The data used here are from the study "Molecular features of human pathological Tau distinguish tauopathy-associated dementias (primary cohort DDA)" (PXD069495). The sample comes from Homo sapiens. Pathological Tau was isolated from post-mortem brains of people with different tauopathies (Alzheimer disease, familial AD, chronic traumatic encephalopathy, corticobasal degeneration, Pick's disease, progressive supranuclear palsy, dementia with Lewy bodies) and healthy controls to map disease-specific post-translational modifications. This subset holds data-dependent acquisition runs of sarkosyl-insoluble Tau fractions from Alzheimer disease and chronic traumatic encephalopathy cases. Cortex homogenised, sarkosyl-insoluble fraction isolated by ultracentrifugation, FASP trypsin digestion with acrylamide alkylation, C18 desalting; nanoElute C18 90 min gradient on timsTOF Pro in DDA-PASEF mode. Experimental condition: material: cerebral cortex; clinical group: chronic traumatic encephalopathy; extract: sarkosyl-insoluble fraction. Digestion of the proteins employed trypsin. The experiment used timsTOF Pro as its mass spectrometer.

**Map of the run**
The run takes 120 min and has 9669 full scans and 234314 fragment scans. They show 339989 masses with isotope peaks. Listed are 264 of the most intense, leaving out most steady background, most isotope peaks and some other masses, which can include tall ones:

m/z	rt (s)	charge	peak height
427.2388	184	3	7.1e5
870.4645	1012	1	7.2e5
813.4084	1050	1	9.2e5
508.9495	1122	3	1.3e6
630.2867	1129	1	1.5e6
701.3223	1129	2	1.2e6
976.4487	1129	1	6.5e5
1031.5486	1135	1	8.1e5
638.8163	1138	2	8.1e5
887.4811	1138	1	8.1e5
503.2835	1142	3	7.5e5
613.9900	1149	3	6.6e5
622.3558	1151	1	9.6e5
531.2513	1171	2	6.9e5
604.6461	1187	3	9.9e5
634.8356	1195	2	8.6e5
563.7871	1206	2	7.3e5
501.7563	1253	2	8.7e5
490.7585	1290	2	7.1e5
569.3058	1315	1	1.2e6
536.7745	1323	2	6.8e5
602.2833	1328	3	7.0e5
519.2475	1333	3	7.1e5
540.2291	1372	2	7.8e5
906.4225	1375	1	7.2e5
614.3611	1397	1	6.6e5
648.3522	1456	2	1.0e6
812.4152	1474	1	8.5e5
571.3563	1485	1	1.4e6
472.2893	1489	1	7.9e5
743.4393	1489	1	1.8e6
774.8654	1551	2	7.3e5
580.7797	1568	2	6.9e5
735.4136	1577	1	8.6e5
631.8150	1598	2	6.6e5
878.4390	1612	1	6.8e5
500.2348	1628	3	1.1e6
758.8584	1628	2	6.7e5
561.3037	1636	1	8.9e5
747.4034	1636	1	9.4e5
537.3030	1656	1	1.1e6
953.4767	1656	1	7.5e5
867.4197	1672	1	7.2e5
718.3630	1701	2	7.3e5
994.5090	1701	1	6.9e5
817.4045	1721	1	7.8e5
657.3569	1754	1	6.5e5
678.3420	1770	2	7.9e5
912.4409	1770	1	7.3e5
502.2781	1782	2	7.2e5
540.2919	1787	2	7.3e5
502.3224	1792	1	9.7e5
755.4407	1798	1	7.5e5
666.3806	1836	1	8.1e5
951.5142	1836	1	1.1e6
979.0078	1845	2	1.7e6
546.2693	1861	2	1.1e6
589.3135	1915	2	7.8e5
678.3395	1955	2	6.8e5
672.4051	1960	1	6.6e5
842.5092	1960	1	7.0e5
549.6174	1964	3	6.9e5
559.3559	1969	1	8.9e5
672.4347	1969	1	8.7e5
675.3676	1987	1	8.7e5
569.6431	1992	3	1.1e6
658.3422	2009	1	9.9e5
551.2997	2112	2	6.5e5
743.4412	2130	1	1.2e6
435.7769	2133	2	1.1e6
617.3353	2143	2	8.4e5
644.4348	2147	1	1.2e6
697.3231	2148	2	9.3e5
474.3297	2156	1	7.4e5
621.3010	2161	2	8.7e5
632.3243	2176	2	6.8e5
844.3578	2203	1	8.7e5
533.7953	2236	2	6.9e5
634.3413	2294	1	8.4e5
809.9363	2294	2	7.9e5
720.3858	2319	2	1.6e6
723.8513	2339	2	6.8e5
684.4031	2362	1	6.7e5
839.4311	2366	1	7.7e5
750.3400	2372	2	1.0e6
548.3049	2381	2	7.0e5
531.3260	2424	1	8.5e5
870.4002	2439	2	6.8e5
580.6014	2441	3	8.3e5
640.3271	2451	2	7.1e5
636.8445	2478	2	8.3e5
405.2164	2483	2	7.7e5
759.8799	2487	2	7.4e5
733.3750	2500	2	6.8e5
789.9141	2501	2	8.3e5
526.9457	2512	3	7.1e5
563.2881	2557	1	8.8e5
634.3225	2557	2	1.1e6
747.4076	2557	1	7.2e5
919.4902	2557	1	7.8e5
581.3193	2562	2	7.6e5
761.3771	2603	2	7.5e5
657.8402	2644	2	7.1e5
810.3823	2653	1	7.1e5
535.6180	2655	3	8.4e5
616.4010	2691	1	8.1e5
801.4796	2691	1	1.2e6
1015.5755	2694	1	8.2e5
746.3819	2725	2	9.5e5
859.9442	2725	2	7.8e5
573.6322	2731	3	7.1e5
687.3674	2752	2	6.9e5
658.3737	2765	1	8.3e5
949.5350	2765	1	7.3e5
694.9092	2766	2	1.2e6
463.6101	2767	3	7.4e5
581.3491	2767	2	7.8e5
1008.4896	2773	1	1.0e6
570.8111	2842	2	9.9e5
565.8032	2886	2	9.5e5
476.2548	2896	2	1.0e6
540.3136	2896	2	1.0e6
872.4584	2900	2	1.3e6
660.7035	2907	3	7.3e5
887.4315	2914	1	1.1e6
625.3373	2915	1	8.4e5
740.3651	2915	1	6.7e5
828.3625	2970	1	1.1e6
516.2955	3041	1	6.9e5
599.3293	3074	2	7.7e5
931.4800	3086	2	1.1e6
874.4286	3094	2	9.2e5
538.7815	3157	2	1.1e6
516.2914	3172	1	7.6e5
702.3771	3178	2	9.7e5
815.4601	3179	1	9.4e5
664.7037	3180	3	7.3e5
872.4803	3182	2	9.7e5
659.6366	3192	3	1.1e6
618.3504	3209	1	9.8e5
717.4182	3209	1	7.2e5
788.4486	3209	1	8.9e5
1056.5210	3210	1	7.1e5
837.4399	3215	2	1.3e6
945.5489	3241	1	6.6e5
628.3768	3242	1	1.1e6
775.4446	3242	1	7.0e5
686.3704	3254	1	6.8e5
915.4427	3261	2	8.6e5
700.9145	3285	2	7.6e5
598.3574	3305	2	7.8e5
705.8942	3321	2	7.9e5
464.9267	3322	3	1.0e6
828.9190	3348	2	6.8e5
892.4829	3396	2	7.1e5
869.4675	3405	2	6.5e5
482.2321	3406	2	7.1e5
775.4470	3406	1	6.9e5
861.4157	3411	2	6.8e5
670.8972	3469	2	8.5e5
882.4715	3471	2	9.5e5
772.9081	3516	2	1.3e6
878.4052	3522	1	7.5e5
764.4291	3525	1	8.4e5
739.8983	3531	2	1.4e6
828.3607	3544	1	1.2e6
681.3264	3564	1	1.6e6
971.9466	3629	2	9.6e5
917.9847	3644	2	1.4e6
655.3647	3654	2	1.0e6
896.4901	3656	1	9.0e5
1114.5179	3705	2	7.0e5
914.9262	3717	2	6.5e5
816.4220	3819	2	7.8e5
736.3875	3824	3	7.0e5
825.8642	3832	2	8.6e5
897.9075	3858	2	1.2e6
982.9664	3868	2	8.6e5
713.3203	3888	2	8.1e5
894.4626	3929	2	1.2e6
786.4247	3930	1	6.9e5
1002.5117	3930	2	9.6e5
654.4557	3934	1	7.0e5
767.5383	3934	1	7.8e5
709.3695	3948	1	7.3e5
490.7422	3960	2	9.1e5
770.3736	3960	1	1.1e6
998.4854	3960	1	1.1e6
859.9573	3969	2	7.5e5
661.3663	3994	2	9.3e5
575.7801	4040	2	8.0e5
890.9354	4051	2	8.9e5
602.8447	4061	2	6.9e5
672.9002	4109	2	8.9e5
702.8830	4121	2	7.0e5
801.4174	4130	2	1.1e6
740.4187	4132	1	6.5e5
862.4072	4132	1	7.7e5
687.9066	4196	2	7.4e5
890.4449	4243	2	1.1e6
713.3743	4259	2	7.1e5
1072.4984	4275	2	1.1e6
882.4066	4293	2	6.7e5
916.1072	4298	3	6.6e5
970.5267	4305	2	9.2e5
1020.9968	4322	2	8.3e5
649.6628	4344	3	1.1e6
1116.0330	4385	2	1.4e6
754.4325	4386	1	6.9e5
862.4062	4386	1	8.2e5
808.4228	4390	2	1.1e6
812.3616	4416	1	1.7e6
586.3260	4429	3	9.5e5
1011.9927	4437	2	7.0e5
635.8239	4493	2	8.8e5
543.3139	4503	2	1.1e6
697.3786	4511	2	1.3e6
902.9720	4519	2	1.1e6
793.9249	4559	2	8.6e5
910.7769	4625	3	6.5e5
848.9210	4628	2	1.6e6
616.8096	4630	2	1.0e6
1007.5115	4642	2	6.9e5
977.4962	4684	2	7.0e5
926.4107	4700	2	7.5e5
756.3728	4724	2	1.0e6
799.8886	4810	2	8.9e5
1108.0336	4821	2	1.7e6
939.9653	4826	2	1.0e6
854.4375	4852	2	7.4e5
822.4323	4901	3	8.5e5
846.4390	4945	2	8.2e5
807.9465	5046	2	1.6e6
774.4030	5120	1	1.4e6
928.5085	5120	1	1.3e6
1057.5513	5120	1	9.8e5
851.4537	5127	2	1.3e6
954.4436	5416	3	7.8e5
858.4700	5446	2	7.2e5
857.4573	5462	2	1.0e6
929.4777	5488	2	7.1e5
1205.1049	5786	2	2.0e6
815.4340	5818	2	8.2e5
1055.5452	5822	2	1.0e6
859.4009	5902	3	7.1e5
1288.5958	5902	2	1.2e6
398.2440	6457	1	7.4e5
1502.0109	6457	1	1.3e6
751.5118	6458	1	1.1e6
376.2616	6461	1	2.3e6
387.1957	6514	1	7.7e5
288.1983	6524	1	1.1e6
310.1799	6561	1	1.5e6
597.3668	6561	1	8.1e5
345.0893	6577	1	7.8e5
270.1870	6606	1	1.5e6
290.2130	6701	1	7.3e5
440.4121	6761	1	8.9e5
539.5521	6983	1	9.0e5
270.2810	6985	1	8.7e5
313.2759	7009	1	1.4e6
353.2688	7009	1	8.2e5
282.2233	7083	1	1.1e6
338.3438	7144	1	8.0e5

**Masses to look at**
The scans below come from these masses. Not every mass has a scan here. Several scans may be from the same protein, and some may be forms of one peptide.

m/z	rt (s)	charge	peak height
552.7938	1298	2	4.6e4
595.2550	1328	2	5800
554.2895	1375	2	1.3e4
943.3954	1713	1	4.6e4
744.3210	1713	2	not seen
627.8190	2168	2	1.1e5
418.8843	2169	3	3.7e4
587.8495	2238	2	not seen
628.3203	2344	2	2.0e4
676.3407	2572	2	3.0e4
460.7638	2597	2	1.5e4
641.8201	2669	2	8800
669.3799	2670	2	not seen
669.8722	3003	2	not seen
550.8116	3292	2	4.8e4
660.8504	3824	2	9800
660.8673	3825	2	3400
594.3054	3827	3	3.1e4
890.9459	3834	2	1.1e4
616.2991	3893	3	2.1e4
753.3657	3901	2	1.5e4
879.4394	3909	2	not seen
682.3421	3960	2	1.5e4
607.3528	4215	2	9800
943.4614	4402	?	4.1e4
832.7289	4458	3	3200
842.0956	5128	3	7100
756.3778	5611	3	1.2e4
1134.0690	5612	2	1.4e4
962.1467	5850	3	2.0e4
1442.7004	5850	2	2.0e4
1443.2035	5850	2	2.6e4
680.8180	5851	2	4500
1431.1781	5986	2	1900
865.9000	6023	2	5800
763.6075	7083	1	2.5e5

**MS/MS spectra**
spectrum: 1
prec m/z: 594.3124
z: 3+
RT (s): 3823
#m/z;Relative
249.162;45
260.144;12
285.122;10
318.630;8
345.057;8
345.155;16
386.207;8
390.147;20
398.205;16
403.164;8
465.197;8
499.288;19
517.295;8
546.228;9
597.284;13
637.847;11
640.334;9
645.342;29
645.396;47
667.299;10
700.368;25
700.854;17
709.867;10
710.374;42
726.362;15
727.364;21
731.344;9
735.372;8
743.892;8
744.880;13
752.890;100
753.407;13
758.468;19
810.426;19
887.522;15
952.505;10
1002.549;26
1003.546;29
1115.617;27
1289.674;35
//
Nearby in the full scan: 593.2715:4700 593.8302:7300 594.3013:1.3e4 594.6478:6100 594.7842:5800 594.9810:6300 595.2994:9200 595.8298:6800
Proposed peptides:
1. YISQC[Propionamide]IDEIKQELK (0.99)
Peak labels:
ion	m/z
a2	249.162
int(KQE)	386.207
int(SQC[Propionamide])	390.147
int(C[Propionamide]ID)	403.164
y4-H2O	499.288
y4	517.295
y10^2	645.342
y5	645.396
y11-H2O^2	700.368
y11-NH3^2	700.854
y12-H2O^2	743.892
y12^2	752.890
y6	758.468
y7	887.522
y8	1002.549
y8 13C	1003.546
y9	1115.617
y10	1289.674

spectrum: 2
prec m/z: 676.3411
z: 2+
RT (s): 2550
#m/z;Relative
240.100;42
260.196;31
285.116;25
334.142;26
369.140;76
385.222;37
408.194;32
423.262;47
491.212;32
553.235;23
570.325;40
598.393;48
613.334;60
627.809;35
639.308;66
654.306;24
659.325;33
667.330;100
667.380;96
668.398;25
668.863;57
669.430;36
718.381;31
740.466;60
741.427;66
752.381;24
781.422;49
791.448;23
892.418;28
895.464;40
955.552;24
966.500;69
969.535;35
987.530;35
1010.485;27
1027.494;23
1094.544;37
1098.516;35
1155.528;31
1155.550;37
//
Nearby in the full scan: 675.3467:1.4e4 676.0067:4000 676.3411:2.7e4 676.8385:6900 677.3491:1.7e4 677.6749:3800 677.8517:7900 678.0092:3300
Proposed peptides:
1. QEQANNPFYIK (0.99)
Peak labels:
ion	m/z
b2-H2O	240.100
y2	260.196
b3-NH3	369.140
int(PFY)	408.194
y3	423.262
b5-H2O	553.235
y4	570.325
parent-H2O^2	667.330
y5	667.380
y6	781.422
y7	895.464
y8	966.500

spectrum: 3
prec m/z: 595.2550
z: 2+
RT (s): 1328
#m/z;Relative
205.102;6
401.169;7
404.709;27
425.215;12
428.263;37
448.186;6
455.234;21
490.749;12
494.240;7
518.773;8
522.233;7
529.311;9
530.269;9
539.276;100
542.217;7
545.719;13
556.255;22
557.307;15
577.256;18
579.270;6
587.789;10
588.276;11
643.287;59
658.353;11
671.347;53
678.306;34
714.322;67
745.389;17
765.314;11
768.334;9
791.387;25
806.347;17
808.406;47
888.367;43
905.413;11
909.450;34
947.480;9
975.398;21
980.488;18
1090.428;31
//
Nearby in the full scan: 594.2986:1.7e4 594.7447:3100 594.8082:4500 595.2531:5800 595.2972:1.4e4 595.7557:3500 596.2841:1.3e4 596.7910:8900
Proposed peptides:
1. VDSC[Propionamide]ASMYSR (0.99)
Peak labels:
ion	m/z
y3	425.215
y9^2	545.719
y4	556.255
y5	643.287
y6	714.322
y7	888.367
y8	975.398
y9	1090.428

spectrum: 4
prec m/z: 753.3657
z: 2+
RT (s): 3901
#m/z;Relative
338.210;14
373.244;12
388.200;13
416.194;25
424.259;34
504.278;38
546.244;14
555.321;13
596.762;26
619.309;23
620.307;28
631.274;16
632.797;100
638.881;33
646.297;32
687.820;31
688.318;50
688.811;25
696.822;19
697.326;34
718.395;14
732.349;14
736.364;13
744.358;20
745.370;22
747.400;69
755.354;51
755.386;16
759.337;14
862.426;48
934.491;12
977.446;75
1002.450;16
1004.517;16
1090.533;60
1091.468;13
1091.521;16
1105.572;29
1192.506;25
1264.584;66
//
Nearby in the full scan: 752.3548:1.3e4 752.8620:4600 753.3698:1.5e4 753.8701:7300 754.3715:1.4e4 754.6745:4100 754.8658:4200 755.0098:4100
Proposed peptides:
1. LQC[Propionamide]LDDKDESIR (0.99)
Peak labels:
ion	m/z
a3	388.200
b3	416.194
y4	504.278
y5	619.309
y10^2	632.797
y11-H2O^2	687.820
y11-NH3^2	688.318
y11^2	696.822
parent-H2O^2	744.358
y6	747.400
b6	759.337
y7	862.426
y8	977.446
b8	1002.450
y9	1090.533
y10	1264.584

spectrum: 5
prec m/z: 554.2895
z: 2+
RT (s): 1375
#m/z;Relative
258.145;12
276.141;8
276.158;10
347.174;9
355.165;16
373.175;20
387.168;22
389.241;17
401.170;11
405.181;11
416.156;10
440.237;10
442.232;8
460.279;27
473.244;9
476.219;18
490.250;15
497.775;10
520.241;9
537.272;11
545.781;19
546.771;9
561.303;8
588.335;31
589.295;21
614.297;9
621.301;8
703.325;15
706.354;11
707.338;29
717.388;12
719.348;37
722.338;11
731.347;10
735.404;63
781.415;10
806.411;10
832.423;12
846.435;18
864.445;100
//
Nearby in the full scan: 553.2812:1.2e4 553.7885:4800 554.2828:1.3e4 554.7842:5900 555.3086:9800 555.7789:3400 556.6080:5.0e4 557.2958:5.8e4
Proposed peptides:
1. DKEFQALEK (0.99)
Peak labels:
ion	m/z
y2-H2O	258.145
y2	276.158
int(FQA)	347.174
b3-H2O	355.165
b3	373.175
int(EFQ-H2O)	387.168
y3	389.241
int(EFQ)	405.181
int(QALE)	442.232
y4	460.279
b4	520.241
parent-NH3^2	545.781
y5	588.335
y6-H2O	717.388
b6	719.348
y6	735.404
b7	832.423
y7-H2O	846.435
y7	864.445

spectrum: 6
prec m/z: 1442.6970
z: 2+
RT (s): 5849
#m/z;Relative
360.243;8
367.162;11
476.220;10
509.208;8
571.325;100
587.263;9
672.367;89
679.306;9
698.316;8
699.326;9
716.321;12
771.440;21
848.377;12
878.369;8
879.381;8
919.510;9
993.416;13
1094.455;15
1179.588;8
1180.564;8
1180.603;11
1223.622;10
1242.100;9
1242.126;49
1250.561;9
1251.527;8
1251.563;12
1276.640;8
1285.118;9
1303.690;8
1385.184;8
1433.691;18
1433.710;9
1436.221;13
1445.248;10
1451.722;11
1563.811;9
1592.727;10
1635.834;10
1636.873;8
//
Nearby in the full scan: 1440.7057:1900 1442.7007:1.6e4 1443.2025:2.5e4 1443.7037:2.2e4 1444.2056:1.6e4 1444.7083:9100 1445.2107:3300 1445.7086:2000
Proposed peptides:
1. DLSSPSQYDTGVALTGLSC[Propionamide]FVTPDLAR (0.90)
Peak labels:
ion	m/z
y5	571.325
b6	587.263
y6	672.367
y7	771.440
b9	993.416
b10	1094.455
y10	1179.588
b12	1250.561
b12 13C	1251.563
y24-NH3^2	1276.640
y24^2	1285.118
y26^2	1385.184
parent-H2O^2	1433.691
y13-NH3	1433.710
y14	1563.811
b16	1592.727

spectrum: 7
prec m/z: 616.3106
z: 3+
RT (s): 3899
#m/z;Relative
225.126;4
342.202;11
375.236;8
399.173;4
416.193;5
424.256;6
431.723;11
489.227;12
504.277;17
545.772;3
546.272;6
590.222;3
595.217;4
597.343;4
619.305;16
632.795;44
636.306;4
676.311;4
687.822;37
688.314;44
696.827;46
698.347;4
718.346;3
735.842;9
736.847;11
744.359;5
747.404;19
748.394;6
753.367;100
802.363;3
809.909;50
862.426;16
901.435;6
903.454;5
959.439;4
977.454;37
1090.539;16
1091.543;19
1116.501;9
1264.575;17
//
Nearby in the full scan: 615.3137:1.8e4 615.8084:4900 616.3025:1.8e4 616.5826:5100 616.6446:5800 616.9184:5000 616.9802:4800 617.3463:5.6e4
Compared with scan 4, this peptide measures about 341.19 Da heavier. Shared peaks include scan 4's y5, y6, y7, y8, y9, y10, y10^2 and y11^2.
Proposed peptides:
1. DLILQC[Propionamide]LDDKDESIR (0.99)
Peak labels:
ion	m/z
b3	342.202
y3	375.236
y7^2	431.723
y8^2	489.227
y4	504.277
y9^2	545.772
y5	619.305
y10^2	632.795
y11-H2O^2	687.822
y11-NH3^2	688.314
y11^2	696.827
b12^2	736.847
y12-H2O^2	744.359
y6	747.404
y12^2	753.367
y13^2	809.909
y7	862.426
y8-H2O	959.439
y8	977.454
y9	1090.539
y9 13C	1091.543
y10	1264.575

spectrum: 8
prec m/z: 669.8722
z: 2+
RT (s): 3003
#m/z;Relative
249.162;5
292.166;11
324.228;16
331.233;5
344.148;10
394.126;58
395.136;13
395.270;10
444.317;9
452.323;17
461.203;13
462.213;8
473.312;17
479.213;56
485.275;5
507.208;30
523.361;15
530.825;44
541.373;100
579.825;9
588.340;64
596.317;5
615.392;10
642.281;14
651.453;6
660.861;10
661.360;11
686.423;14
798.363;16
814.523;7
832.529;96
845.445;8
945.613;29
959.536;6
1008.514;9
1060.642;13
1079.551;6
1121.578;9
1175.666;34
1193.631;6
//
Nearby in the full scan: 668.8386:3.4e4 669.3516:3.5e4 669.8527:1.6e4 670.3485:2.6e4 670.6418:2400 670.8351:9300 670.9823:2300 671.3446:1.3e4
Proposed peptides:
1. YN[Deamidated]DIYKPLLAK (0.99)
Peak labels:
ion	m/z
int(YK)	292.166
int(PLL)	324.228
y3	331.233
int(N[Deamidated]DI)	344.148
b3	394.126
y4	444.317
int(KPLL)	452.323
y8^2	473.312
a4	479.213
b4	507.208
y9^2	530.825
y5	541.373
y10-NH3^2	579.825
y10^2	588.340
parent-H2O^2	660.861
parent-NH3^2	661.360
b6	798.363
y7	832.529
y8	945.613
b8	1008.514
y9	1060.642
b9	1121.578
y10	1175.666

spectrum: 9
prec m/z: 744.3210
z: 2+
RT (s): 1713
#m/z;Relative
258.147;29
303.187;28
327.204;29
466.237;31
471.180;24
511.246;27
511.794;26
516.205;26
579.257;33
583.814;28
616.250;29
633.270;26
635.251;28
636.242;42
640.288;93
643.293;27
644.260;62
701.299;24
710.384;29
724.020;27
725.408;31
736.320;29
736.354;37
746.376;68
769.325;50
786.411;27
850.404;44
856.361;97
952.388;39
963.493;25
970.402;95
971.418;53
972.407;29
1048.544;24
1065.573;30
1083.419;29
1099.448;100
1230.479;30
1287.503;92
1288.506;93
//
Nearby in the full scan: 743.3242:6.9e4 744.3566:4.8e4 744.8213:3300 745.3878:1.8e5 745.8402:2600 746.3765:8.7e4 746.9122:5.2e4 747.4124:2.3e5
Proposed peptides:
1. SIGMENSEC[Propionamide]YQR (0.99)
Peak labels:
ion	m/z
b3	258.147
y3	466.237
y10-H2O^2	635.251
y4	640.288
y10^2	644.260
b7-H2O	701.299
y5	769.325
y6	856.361
y7-H2O	952.388
y7	970.402
y8	1099.448
y9	1230.479
y10	1287.503
y10 13C	1288.506

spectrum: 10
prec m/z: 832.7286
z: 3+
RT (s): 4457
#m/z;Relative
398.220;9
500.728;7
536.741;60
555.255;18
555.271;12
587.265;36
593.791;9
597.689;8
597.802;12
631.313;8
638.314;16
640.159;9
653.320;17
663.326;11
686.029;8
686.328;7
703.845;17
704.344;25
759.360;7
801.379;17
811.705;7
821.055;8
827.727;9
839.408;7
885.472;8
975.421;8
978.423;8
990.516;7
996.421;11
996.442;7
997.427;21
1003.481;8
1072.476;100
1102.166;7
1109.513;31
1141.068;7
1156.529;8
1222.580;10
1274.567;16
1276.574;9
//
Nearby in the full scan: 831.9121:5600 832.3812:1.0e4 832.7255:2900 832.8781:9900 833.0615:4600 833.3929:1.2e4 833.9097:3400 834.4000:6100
Proposed peptides:
1. LHFSC[Propionamide]SSYLITTPC[Propionamide]YSDAFAK (0.90)
Peak labels:
ion	m/z
b3	398.220
y9^2	536.741
b9^2	555.255
y10^2	587.265
y6	638.314
b11-H2O^2	653.320
b12-H2O^2	703.845
b12-H2O^2 13C	704.344
y7	801.379
y8	975.421
b8-H2O	978.423
b8	996.421
y9	1072.476
b9	1109.513
b10	1222.580
y11	1274.567

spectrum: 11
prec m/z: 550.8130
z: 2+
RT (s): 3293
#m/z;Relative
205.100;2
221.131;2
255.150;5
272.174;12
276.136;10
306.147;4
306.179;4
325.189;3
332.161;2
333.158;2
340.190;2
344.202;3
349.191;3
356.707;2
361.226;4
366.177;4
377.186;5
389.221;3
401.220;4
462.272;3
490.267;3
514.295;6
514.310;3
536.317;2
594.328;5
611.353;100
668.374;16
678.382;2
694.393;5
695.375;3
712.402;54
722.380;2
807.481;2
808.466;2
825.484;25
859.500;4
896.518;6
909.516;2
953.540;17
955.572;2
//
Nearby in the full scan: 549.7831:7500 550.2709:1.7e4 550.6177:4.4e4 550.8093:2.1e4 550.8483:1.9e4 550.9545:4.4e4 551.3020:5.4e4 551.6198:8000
Proposed peptides:
1. FGALTPLEPR (0.99)
Peak labels:
ion	m/z
b2	205.100
y2-NH3	255.150
y2	272.174
b3	276.136
y5^2	306.179
int(PLE)	340.190
y6^2	356.707
a4	361.226
b4	389.221
y3	401.220
a5	462.272
b5	490.267
y4	514.295
y5-NH3	594.328
y5	611.353
y6-H2O	694.393
y6-NH3	695.375
y6	712.402
y7-H2O	807.481
y7-NH3	808.466
y7	825.484
y8	896.518
y9	953.540

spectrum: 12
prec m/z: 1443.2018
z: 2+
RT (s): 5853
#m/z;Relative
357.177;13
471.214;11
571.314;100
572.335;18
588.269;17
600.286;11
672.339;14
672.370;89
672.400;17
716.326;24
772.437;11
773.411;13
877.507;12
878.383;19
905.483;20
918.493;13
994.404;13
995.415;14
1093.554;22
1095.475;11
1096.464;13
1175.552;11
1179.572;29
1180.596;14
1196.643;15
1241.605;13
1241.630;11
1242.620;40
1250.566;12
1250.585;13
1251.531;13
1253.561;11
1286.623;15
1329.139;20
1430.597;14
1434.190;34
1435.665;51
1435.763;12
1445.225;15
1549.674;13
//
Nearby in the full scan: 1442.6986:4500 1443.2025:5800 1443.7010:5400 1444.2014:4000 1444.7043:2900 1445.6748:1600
Proposed peptides:
1. DLSSPSQYDTGVALTGLSC[Propionamide]FVTPDLAR picked at isotope +1 (0.45)
2. DLSSPSQ[Deamidated]YDTGVALTGLSC[Propionamide]FVTPDLAR (0.25)
3. anything else (0.30)
Deamidation and a 13C precursor both add about 1 Da.
Peak labels under the best match:
ion	m/z
y5	571.314
y6	672.370
y14-H2O^2	773.411
b8	878.383
y8	918.493
y10	1179.572
y23^2	1241.630
b12	1250.566
parent-NH3^2	1434.190

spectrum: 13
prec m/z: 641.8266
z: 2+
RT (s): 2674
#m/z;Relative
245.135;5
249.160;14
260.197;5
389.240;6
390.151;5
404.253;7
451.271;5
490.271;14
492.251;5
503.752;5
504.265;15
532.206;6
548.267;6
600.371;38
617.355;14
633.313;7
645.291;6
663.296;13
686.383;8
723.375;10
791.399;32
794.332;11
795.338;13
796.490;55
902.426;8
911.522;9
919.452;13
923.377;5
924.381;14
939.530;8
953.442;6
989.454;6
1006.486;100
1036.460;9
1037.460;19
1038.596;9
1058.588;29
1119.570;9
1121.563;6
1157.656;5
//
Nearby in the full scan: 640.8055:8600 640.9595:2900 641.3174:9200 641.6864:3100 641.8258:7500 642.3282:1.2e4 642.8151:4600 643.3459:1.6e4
Relative to scan 1, the neutral mass is about 498.28 Da lighter. Moved by the same mass: that scan's y6 to 260.197 (y2 here), y7 to 389.240 (y3 here), y8 to 504.265 (y4 here), y9 to 617.355 (y5 here), y10 to 791.399 (y6 here).
Proposed peptides:
1. YISQC[Propionamide]IDEIK (0.99)
Peak labels:
ion	m/z
a2	249.160
y2	260.197
y3	389.240
b4	492.251
y8^2	503.752
y4	504.265
int(C[Propionamide]IDE)	532.206
y5	617.355
parent-NH3^2	633.313
y6	791.399
y7-NH3	902.426
y7	919.452
y8-NH3	989.454
y8	1006.486
y9	1119.570
Likely also present: LMIEMDGTENK/2 at m/z 640.80, with y5 548.267, y6 663.296, y7 794.332, y8 923.377, y9 1036.460

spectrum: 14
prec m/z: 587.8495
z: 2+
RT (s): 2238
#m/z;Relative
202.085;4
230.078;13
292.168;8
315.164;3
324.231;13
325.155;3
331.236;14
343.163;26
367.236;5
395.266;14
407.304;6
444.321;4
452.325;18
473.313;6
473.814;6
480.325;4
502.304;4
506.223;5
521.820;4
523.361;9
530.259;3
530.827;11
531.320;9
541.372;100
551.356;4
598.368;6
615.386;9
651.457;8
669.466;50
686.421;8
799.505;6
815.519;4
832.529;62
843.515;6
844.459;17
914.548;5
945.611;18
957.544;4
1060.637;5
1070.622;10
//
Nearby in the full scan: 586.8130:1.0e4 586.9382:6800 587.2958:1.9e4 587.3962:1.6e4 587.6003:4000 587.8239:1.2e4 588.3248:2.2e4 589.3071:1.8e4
Against scan 8, this peptide measures about 164.05 Da lighter. The peaks in common include that scan's y3, y4, y5, y7, y8, y8^2, y9 and y9^2. Shifted by that mass: that scan's b3 to 230.078 (b2 here), b4 to 343.163 (b3 here), b8 to 844.459 (b7 here), b9 to 957.544 (b8 here).
Proposed peptides:
1. NDIYKPLLAK (0.99)
Peak labels:
ion	m/z
a2	202.085
b2	230.078
int(YK)	292.168
a3	315.164
int(PLL)	324.231
b3-H2O	325.155
y3	331.236
b3	343.163
int(PLLA)	395.266
y4	444.321
int(KPLL)	452.325
y8^2	473.313
y8^2 13C	473.814
int(IYKP)	502.304
b4	506.223
y9-H2O^2	521.820
y9^2	530.827
y5	541.372
y6	669.466
y7	832.529
b7	844.459
y8	945.611
b8	957.544
y9	1060.637

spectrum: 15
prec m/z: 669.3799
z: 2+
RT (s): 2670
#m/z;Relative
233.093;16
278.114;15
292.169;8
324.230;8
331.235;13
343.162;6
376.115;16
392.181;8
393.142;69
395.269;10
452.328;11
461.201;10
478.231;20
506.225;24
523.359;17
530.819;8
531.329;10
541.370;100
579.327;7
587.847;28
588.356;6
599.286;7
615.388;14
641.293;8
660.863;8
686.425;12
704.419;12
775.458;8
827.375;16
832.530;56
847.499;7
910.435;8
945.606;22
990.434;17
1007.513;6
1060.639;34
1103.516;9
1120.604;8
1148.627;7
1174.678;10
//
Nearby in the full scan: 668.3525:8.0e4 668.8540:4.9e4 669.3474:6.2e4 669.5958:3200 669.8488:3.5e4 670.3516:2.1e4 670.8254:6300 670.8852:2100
Compared with scan 8, the neutral mass is about 0.98 Da lighter. Recurring here: that scan's y3, y5, y7, y8, y9 and y9^2. Moved by the same mass: that scan's b3 to 393.142, b4 to 506.225, b8 to 1007.513, b9 to 1120.604, y10 to 1174.678.
Proposed peptides:
1. YNDIYKPLLAK (0.99)
Peak labels:
ion	m/z
b2	278.114
int(PLL)	324.230
y3	331.235
int(NDI)	343.162
b3-NH3	376.115
int(DIY)	392.181
b3	393.142
a4	478.231
b4	506.225
y9^2	530.819
y5	541.370
y10-NH3^2	579.327
y10^2	587.847
parent-NH3^2	660.863
y7	832.530
y8	945.606
b8	1007.513
y9	1060.639
b9	1120.604
y10	1174.678

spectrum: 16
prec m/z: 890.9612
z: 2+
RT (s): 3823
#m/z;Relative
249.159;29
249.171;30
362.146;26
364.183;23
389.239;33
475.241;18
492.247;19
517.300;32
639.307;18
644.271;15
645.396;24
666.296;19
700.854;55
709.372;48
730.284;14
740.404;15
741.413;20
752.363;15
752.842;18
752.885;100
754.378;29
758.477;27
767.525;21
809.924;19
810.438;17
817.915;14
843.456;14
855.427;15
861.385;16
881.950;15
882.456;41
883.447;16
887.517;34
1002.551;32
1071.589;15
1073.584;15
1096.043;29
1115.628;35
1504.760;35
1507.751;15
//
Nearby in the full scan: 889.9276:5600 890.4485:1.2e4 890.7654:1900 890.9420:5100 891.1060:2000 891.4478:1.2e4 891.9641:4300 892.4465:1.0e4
Same neutral mass as scan 1, in a different charge state and at about the same time. The peaks in common include scan 1's y4, y5, y6, y7, y8, y9 and y12^2.
Proposed peptides:
1. YISQC[Propionamide]IDEIKQELK (0.99)
Peak labels:
ion	m/z
a2	249.159
b3	364.183
y3	389.239
b4	492.247
y4	517.300
y5	645.396
b5	666.296
y11-NH3^2	700.854
y11^2	709.372
b12-H2O^2	752.363
b12-NH3^2	752.842
y12^2	752.885
y6	758.477
b13^2	817.915
parent-H2O^2	881.950
parent-NH3^2	882.456
y7	887.517
y8	1002.551
y9	1115.628
y12	1504.760

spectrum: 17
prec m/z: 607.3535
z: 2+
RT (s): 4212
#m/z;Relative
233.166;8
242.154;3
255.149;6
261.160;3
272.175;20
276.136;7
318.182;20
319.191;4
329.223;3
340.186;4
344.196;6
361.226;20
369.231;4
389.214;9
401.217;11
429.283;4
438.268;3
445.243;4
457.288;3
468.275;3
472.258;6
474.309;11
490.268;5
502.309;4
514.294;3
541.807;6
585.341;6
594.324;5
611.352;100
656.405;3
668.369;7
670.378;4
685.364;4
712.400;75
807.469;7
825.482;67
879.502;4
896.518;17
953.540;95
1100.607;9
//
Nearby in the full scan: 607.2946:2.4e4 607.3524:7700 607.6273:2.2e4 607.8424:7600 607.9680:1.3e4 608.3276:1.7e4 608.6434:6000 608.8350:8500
Compared with scan 11, the neutral mass is about 113.08 Da heavier. Shared peaks include scan 11's y2, y3, y4, y5, y6, y7, y8 and y9. Shifted by that mass: that scan's b2 to 318.182 (b3 here), b3 to 389.214 (b4 here), b4 to 502.309 (b5 here).
Proposed peptides:
1. LFGALTPLEPR (0.99)
Peak labels:
ion	m/z
a2	233.166
y2-NH3	255.149
b2	261.160
y2	272.175
int(FGA)	276.136
b3	318.182
int(PLE)	340.186
a4	361.226
b4	389.214
y3	401.217
y9-H2O^2	468.275
a5	474.309
b5	502.309
y4	514.294
y10-H2O^2	541.807
b6-H2O	585.341
y5-NH3	594.324
y5	611.352
y6	712.400
y7-H2O	807.469
y7	825.482
y8-NH3	879.502
y8	896.518
y9	953.540
y10	1100.607

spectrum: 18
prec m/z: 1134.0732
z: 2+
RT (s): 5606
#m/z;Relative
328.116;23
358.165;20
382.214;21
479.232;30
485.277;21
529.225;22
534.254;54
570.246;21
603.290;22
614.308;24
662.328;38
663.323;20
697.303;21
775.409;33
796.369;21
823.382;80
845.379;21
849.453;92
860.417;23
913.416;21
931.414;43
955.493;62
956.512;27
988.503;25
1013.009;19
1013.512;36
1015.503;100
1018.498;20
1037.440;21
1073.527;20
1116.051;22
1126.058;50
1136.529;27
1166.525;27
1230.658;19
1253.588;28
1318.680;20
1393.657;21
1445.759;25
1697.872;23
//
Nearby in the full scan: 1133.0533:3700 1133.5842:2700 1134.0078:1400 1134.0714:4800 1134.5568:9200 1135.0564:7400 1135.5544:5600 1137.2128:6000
Proposed peptides:
1. LEDPDPGVQSAAVNVIC[Propionamide]ELAR (0.90)
Peak labels:
ion	m/z
int(DPD)	328.116
b3	358.165
b5	570.246
y5	662.328
y6	775.409
b8	823.382
y16^2	849.453
y18^2	955.493
y19^2	1013.009
y19^2 13C	1013.512
b14	1393.657

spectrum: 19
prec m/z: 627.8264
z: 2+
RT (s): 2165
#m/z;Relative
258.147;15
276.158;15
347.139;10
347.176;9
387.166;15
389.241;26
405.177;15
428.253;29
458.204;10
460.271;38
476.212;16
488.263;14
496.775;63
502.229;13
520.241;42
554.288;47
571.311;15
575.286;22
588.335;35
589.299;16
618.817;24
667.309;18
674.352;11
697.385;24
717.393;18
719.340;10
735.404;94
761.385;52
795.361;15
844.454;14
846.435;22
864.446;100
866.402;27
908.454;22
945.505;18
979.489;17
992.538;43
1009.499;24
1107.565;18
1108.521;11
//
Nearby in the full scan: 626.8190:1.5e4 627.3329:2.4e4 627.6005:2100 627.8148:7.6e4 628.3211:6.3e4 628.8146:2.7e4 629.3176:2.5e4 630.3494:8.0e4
Against scan 5, this peptide measures about 147.07 Da heavier. Recurring here: that scan's y2, y3, y4, y5, y6 and y7. Moved by the same mass: scan 5's b3 to 520.241 (b4 here), b4 to 667.309 (b5 here), b6 to 866.402 (b7 here), b7 to 979.489 (b8 here).
Proposed peptides:
1. FDKEFQALEK (0.99)
Peak labels:
ion	m/z
y2-H2O	258.147
y2	276.158
int(EFQ-H2O)	387.166
y3	389.241
int(EFQ)	405.177
y4	460.271
int(EFQA)	476.212
y8-NH3^2	488.263
y8^2	496.775
b4-H2O	502.229
b4	520.241
y9^2	554.288
y5-NH3	571.311
y5	588.335
parent-H2O^2	618.817
b5	667.309
y6-H2O	717.393
y6	735.404
b6	795.361
y7-H2O	846.435
y7	864.446
b7	866.402
b8	979.489
y8	992.538
y9	1107.565
b9	1108.521

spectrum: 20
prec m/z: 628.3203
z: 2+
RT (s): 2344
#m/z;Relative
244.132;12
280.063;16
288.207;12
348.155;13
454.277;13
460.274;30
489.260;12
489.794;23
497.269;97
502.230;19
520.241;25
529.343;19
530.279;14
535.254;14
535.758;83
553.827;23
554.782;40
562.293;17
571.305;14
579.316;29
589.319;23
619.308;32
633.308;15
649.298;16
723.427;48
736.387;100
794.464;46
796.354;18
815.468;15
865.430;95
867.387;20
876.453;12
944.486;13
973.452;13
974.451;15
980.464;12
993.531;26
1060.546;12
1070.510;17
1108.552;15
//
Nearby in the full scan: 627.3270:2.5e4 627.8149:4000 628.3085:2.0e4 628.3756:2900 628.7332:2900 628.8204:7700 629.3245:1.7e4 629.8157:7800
Compared with scan 19, the neutral mass is about 0.99 Da heavier. Recurring here: that scan's b4 and y4. Moved by the same mass: that scan's b6 to 796.354, b7 to 867.387, b8 to 980.464, y5 to 589.319, y6 to 736.387.
Proposed peptides:
1. FDKEFQ[Deamidated]ALEK (0.99)
Peak labels:
ion	m/z
int(DK)	244.132
int(FQ[Deamidated]A)	348.155
y4	460.274
y8^2	497.269
b4-H2O	502.230
b4	520.241
y9^2	554.782
y5-H2O	571.305
y5	589.319
parent-H2O^2	619.308
b5-H2O	649.298
y6	736.387
b6	796.354
y7	865.430
b7	867.387
b8	980.464
y8	993.531
y9	1108.552

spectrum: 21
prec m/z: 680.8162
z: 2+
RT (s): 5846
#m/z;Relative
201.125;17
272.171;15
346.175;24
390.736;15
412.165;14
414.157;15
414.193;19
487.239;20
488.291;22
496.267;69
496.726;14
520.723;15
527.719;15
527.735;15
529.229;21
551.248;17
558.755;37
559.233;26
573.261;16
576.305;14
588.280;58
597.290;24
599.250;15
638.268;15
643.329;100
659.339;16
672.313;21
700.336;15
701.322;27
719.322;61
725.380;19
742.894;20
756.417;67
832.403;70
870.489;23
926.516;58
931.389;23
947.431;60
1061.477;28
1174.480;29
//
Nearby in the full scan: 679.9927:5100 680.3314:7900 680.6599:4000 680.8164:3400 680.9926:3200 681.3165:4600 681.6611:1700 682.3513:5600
Proposed peptides:
1. DLANDIMTLMSH (0.99)
Peak labels:
ion	m/z
a2	201.125
b4	414.193
y4	487.239
b5	529.229
y5	588.280
parent-NH3^2	672.313
y6-H2O	701.322
y6	719.322
y7	832.403
y8	947.431
y9	1061.477

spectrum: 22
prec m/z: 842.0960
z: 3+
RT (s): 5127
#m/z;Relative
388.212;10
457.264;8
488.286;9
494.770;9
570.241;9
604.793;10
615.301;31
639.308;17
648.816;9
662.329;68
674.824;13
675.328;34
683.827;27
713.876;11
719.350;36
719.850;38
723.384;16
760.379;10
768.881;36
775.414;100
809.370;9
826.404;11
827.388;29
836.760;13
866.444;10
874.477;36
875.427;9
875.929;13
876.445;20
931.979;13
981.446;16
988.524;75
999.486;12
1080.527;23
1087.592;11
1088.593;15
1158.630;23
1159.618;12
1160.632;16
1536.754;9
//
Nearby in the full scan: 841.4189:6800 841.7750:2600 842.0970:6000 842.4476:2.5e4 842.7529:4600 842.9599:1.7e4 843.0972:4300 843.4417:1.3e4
Compared with scan 18, the neutral mass is about 257.13 Da heavier. Shared peaks include that scan's y5 and y6. Shifted by that mass: that scan's b3 to 615.301 (b5 here), b5 to 827.388 (b7 here), b8 to 1080.527 (b10 here).
Proposed peptides:
1. EKLEDPDPGVQSAAVNVIC[Propionamide]ELAR (0.99)
Peak labels:
ion	m/z
y6^2	388.212
y4	488.286
y8^2	494.770
b11^2	604.793
b5	615.301
b12-H2O^2	639.308
y5	662.329
b13-H2O^2	674.824
b13^2	683.827
y13-H2O^2	713.876
b14^2	719.350
b14^2 13C	719.850
b15-NH3^2	760.379
b15^2	768.881
y6	775.414
b7-H2O	809.370
b7	827.388
b17-H2O^2	866.444
y7	874.477
b17^2	875.427
b17^2 13C	875.929
b18^2	931.979
b9	981.446
y8	988.524
b10	1080.527
y9	1087.592
y9 13C	1088.593
y10	1158.630
b15	1536.754

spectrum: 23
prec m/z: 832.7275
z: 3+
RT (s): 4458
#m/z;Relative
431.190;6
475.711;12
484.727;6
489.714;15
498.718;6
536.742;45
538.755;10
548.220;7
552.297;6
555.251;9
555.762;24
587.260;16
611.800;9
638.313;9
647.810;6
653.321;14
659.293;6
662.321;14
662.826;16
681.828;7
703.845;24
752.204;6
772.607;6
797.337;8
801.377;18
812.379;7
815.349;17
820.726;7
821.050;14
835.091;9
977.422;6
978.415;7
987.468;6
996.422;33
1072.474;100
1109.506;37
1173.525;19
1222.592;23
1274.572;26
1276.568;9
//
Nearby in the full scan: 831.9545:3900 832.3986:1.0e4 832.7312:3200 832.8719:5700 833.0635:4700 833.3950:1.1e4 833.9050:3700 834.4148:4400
The same precursor as scan 10 and at about the same time. Shared peaks include that scan's b9^2, b10, y6, y7, y9, y9^2, y10^2 and y11.
Proposed peptides:
1. LHFSC[Propionamide]SSYLITTPC[Propionamide]YSDAFAK (0.90)
Peak labels:
ion	m/z
b8-H2O^2	489.714
b8^2	498.718
y9^2	536.742
b9^2	555.251
y10^2	587.260
b10^2	611.800
y6	638.313
b11-H2O^2	653.321
b5	659.293
b11^2	662.321
b11^2 13C	662.826
b12-H2O^2	703.845
y7	801.377
b7-H2O	815.349
b8-H2O	978.415
b8	996.422
y9	1072.474
b9	1109.506
y10	1173.525
b10	1222.592
y11	1274.572

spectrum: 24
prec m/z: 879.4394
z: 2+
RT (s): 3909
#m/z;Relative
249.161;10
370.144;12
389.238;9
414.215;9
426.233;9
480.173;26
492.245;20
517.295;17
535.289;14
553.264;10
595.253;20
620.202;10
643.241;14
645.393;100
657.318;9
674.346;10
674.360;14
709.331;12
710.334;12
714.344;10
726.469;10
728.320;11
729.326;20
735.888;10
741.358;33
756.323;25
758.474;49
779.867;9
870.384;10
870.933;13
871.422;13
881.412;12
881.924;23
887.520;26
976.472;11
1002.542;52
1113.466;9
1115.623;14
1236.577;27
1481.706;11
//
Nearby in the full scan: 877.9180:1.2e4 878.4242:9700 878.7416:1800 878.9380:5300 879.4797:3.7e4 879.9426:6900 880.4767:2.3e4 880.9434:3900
Compared with scan 16, the neutral mass is about 23.04 Da lighter. Recurring here: that scan's b4, y3, y4, y5, y6, y7, y8 and y9. Shifted by that mass, divided by the ion's charge: that scan's b5 to 643.241, y12 to 1481.706, y12^2 to 741.358.
Proposed peptides:
1. YISQC[Trioxidation]IDEIKQELK (0.90)
Peak labels:
ion	m/z
a2	249.161
y3	389.238
int(ISQC[Trioxidation])	480.173
b4	492.245
y4	517.295
b5	643.241
y5	645.393
a6	728.320
y12^2	741.358
b6	756.323
y6	758.474
y7	887.520
y8	1002.542
b9	1113.466
y9	1115.623
y12	1481.706

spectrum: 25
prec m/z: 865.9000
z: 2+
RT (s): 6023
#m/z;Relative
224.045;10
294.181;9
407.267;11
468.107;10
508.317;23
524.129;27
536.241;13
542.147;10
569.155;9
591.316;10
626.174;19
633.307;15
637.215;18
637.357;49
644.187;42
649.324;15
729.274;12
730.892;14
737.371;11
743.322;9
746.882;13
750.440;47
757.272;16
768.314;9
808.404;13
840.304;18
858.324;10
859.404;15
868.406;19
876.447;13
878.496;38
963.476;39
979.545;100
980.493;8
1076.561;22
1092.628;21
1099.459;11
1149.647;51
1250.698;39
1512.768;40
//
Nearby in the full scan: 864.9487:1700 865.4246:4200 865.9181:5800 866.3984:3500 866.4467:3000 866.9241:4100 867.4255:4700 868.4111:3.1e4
Proposed peptides:
1. C[Trioxidation]SDSTLLSNLLEEMK (0.85)
2. anything else (0.15)
Peak labels:
ion	m/z
b5-H2O	524.129
y4	536.241
b5	542.147
b6-H2O	637.215
y5	649.324
y13^2	746.882
b7	768.314
y7	876.447
y8	963.476
y9	1076.561

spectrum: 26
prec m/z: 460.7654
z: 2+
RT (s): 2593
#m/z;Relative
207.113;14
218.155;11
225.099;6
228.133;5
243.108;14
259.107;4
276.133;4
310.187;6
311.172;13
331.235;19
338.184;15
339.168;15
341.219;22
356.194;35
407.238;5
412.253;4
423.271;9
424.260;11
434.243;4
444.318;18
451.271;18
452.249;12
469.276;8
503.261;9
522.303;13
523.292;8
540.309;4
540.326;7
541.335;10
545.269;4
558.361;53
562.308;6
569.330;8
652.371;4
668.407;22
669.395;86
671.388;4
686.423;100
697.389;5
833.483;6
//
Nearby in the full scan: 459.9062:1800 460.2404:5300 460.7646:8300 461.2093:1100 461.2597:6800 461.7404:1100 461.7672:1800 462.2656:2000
Proposed peptides:
1. SFQNLLAK (0.99)
Peak labels:
ion	m/z
a2	207.113
int(NL)	228.133
int(QN)	243.108
int(FQ)	276.133
y3	331.235
int(NLL)	341.219
int(QNL)	356.194
int(NLLA)	412.253
y4	444.318
parent-NH3^2	452.249
int(QNLL)	469.276
int(FQNL)	503.261
y5-NH3	541.335
y5	558.361
y6-NH3	669.395
y6	686.423
y7	833.483

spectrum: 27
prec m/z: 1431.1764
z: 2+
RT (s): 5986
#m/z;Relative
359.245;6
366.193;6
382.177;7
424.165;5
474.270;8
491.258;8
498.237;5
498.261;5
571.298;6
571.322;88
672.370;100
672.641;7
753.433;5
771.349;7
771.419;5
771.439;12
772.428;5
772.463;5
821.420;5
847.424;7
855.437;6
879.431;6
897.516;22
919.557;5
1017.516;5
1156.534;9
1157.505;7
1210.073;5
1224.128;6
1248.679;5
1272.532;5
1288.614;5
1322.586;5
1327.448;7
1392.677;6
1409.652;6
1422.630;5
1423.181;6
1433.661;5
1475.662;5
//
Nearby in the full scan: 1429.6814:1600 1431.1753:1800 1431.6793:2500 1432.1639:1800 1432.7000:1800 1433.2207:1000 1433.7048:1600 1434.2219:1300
Proposed peptides:
1. DLSSPSQYDTGVALTGLSC[Trioxidation]FVTPDLAR (0.35)
2. anything else (0.65)
Peak labels:
ion	m/z
y3	359.245
y4	474.270
y5	571.322
y6	672.370
y7-H2O	753.433
y7	771.439
y16-NH3^2	847.424
y10	1156.534

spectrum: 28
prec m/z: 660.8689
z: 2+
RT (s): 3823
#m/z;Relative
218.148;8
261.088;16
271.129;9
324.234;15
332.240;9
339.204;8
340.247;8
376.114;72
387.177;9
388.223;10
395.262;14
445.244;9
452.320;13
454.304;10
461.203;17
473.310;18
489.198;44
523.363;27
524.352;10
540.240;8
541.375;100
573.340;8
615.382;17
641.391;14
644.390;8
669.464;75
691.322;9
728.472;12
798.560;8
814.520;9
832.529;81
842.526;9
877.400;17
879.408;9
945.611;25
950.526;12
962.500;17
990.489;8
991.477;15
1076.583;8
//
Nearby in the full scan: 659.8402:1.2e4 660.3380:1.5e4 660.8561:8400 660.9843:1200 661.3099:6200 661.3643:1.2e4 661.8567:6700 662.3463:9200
Compared with scan 15, the neutral mass is about 17.02 Da lighter. The peaks in common include that scan's y5, y7 and y8. Shifted by that mass: scan 15's b2 to 261.088, b3 to 376.114, b4 to 489.198, b8 to 990.489.
Proposed peptides:
1. YN[Ammonia-loss]DIYKPLLAK (0.70)
2. anything else (0.30)
Peak labels:
ion	m/z
y2	218.148
b2	261.088
b3	376.114
int(PLLA)	395.262
int(KPLL)	452.320
a4	461.203
y8^2	473.310
b4	489.198
y5-NH3	524.352
y5	541.375
y6	669.464
y7	832.529
b7	877.400
y8	945.611
a8	962.500
b8	990.489

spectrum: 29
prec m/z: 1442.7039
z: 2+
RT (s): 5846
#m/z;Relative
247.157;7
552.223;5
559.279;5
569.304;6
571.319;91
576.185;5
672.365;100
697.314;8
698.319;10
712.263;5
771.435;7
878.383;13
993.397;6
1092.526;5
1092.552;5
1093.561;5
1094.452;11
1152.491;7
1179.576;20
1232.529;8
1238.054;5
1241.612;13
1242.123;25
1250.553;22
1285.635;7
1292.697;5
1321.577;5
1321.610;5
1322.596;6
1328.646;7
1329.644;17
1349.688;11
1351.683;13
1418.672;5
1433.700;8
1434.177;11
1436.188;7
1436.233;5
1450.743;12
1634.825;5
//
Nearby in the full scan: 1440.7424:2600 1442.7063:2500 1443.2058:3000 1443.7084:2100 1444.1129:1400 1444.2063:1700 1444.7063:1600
Same precursor as scan 6 and at about the same time. Recurring here: scan 6's b9, b10, b12, y5, y6, y7 and y10.
Proposed peptides:
1. DLSSPSQYDTGVALTGLSC[Propionamide]FVTPDLAR (0.99)
Peak labels:
ion	m/z
y5	571.319
y6	672.365
b7-H2O	697.314
y7	771.435
b8	878.383
b9	993.397
y9	1092.552
y9 13C	1093.561
b10	1094.452
y10	1179.576
b12-H2O	1232.529
y23^2	1241.612
y23^2 13C	1242.123
b12	1250.553
b13	1321.577
y25^2	1328.646
y12	1349.688
parent-H2O^2	1433.700
parent-NH3^2	1434.177
y13	1450.743
y15	1634.825

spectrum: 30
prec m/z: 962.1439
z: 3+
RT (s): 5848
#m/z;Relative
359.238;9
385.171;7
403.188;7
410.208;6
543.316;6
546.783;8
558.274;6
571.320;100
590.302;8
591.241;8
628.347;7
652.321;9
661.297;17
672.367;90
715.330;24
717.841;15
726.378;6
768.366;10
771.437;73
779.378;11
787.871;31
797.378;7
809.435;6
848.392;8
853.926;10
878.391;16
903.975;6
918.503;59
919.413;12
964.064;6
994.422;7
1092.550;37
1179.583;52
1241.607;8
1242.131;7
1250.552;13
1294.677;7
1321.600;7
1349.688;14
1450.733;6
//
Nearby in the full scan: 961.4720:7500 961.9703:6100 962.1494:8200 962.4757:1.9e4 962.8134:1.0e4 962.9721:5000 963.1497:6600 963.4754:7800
The same neutral mass as scan 29, in a different charge state and at about the same time. Recurring here: scan 29's y5, y6, y7, y9, y10, y12, y13 and y23^2.
Proposed peptides:
1. DLSSPSQYDTGVALTGLSC[Propionamide]FVTPDLAR (0.99)
Peak labels:
ion	m/z
y3	359.238
b4-H2O	385.171
b4	403.188
y9^2	546.783
y5	571.320
y10^2	590.302
int(PSQYD)	591.241
y6	672.367
b7	715.330
y7	771.437
b8	878.391
y8	918.503
y9	1092.550
y10	1179.583
y23^2	1241.607
b12	1250.552
b13	1321.600
y12	1349.688
y13	1450.733

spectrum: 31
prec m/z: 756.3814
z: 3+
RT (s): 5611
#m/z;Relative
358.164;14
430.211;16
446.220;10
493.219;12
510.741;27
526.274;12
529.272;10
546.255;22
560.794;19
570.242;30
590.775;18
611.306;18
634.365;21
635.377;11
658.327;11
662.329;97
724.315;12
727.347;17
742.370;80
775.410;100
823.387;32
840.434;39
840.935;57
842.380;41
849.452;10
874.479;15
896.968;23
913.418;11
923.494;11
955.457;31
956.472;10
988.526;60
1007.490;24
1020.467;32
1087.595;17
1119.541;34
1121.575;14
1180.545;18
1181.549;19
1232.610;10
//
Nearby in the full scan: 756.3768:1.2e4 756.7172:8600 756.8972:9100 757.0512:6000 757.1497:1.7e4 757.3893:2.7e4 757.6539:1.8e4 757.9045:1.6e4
Same neutral mass as scan 18, in a different charge state and at about the same time. Recurring here: scan 18's b3, b5, b8, y5, y6 and y16^2.
Proposed peptides:
1. LEDPDPGVQSAAVNVIC[Propionamide]ELAR (0.90)
Peak labels:
ion	m/z
b3	358.164
b5	570.242
y5	662.329
b7	724.315
y6	775.410
b8	823.387
y16-NH3^2	840.935
y16^2	849.452
y7	874.479
y8	988.526
b10-H2O	1020.467
y9	1087.595
b12	1180.545
b12 13C	1181.549
Likely also present: HIAQLAGNSDLILPVPAFNVINGGSHAGNK/4 at m/z 756.90, with y5 526.274, b6 634.365, y8 727.347, b10 1007.490

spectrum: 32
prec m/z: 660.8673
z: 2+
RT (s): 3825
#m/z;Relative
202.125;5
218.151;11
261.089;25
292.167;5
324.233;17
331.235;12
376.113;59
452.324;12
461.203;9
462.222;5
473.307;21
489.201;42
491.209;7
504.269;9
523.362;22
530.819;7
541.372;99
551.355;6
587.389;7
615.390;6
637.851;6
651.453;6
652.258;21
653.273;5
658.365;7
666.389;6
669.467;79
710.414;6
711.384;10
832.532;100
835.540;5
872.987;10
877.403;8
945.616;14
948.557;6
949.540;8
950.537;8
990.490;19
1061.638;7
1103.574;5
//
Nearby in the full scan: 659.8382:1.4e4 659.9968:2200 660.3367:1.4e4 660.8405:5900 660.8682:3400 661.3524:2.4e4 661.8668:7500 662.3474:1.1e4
Compared with scan 15, the neutral mass is about 17.03 Da lighter. Recurring here: that scan's y3, y5, y7, y8 and y9^2. Shifted by that mass: that scan's b2 to 261.089, b3 to 376.113, b4 to 489.201, b8 to 990.490, b9 to 1103.574.
Proposed peptides:
1. YN[Ammonia-loss]DIYKPLLAK (0.70)
2. anything else (0.30)
Peak labels:
ion	m/z
y2	218.151
b2	261.089
int(YK)	292.167
y3	331.235
b3	376.113
int(KPLL)	452.324
a4	461.203
y8^2	473.307
b4	489.201
y9^2	530.819
y5	541.372
b5	652.258
y6	669.467
y7	832.532
b7	877.403
y8	945.616
b8	990.490
b9	1103.574

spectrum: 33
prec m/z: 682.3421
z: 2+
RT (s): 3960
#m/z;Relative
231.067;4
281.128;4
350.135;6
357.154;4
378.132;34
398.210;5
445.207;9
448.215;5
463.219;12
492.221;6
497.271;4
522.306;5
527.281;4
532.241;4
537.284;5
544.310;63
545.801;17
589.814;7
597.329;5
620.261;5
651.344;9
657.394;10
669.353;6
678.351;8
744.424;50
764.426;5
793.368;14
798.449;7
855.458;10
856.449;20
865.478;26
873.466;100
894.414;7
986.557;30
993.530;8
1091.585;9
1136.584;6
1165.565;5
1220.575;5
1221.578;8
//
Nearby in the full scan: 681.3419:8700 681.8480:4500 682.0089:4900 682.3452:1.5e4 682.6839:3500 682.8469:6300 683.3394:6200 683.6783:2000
Proposed peptides:
1. N[Deamidated]DFIESLPNSVK (0.90)
Peak labels:
ion	m/z
a3	350.135
b3	378.132
y5-NH3	527.281
y5	544.310
b5	620.261
y6	657.394
y7	744.424
y8-H2O	855.458
y8-NH3	856.449
y8	873.466
y9	986.557

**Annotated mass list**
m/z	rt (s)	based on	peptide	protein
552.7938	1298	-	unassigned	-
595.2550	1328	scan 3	VDSC[Propionamide]ASMYSR	AP3D1
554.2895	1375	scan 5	DKEFQALEK	NAP1L5
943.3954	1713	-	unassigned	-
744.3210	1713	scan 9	SIGMENSEC[Propionamide]YQR	MFSD4A
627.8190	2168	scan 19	FDKEFQALEK	NAP1L5
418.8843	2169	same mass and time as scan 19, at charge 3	FDKEFQALEK	NAP1L5
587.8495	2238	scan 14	NDIYKPLLAK	NAP1L5
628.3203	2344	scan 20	FDKEFQ[Deamidated]ALEK	NAP1L5
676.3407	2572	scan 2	QEQANNPFYIK	AP3D1
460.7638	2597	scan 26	SFQNLLAK	AP3D1
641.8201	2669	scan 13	YISQC[Propionamide]IDEIK	AP3D1
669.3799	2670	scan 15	YNDIYKPLLAK	NAP1L5
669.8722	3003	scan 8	YN[Deamidated]DIYKPLLAK	NAP1L5
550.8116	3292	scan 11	FGALTPLEPR	AP3D1
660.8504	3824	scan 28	YN[Ammonia-loss]DIYKPLLAK (uncertain)	NAP1L5, if the peptide is right
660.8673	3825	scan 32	YN[Ammonia-loss]DIYKPLLAK (uncertain)	NAP1L5, if the peptide is right
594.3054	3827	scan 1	YISQC[Propionamide]IDEIKQELK	AP3D1
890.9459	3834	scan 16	YISQC[Propionamide]IDEIKQELK	AP3D1
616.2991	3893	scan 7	DLILQC[Propionamide]LDDKDESIR	AP3D1
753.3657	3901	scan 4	LQC[Propionamide]LDDKDESIR	AP3D1
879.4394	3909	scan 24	YISQC[Trioxidation]IDEIKQELK	AP3D1
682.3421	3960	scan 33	N[Deamidated]DFIESLPNSVK	NAP1L5
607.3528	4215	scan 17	LFGALTPLEPR	AP3D1
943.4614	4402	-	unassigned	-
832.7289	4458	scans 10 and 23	LHFSC[Propionamide]SSYLITTPC[Propionamide]YSDAFAK	AP3D1
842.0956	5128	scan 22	EKLEDPDPGVQSAAVNVIC[Propionamide]ELAR	AP3D1
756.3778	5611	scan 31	LEDPDPGVQSAAVNVIC[Propionamide]ELAR	AP3D1
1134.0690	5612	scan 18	LEDPDPGVQSAAVNVIC[Propionamide]ELAR	AP3D1
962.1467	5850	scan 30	DLSSPSQYDTGVALTGLSC[Propionamide]FVTPDLAR	AP3D1
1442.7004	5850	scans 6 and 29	DLSSPSQYDTGVALTGLSC[Propionamide]FVTPDLAR	AP3D1
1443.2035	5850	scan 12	DLSSPSQYDTGVALTGLSC[Propionamide]FVTPDLAR picked at isotope +1 (only a guess)	AP3D1, if the peptide is right
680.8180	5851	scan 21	DLANDIMTLMSH	AP3D1
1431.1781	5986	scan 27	DLSSPSQYDTGVALTGLSC[Trioxidation]FVTPDLAR (only a guess)	AP3D1, if the peptide is right
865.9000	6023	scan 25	C[Trioxidation]SDSTLLSNLLEEMK	AP3D1
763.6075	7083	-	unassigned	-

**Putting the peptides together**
- Scans 1, 2, 3, 4, 6, 7, 10, 11, 13, 16, 17, 18, 21, 22, 23, 24, 25, 26, 29, 30 and 31: 15 peptides of AP-3 complex subunit delta-1 (AP3D1, O14617). These scans cover residues 35-48, 119-157, 190-212, 244-254, 343-357, 674-684, 1040-1060, 1080-1087, 1100-1109 and 1133-1147 of its 1153 residues. Scans 12 and 27 may belong here too.
- Scans 5, 8, 14, 15, 19, 20 and 33: 5 peptides of Nucleosome assembly protein 1-like 5 (NAP1L5, Q96NT1). These scans cover residues 67-78, 98-107 and 109-119 of its 182 residues. Scans 28 and 32 may belong here too.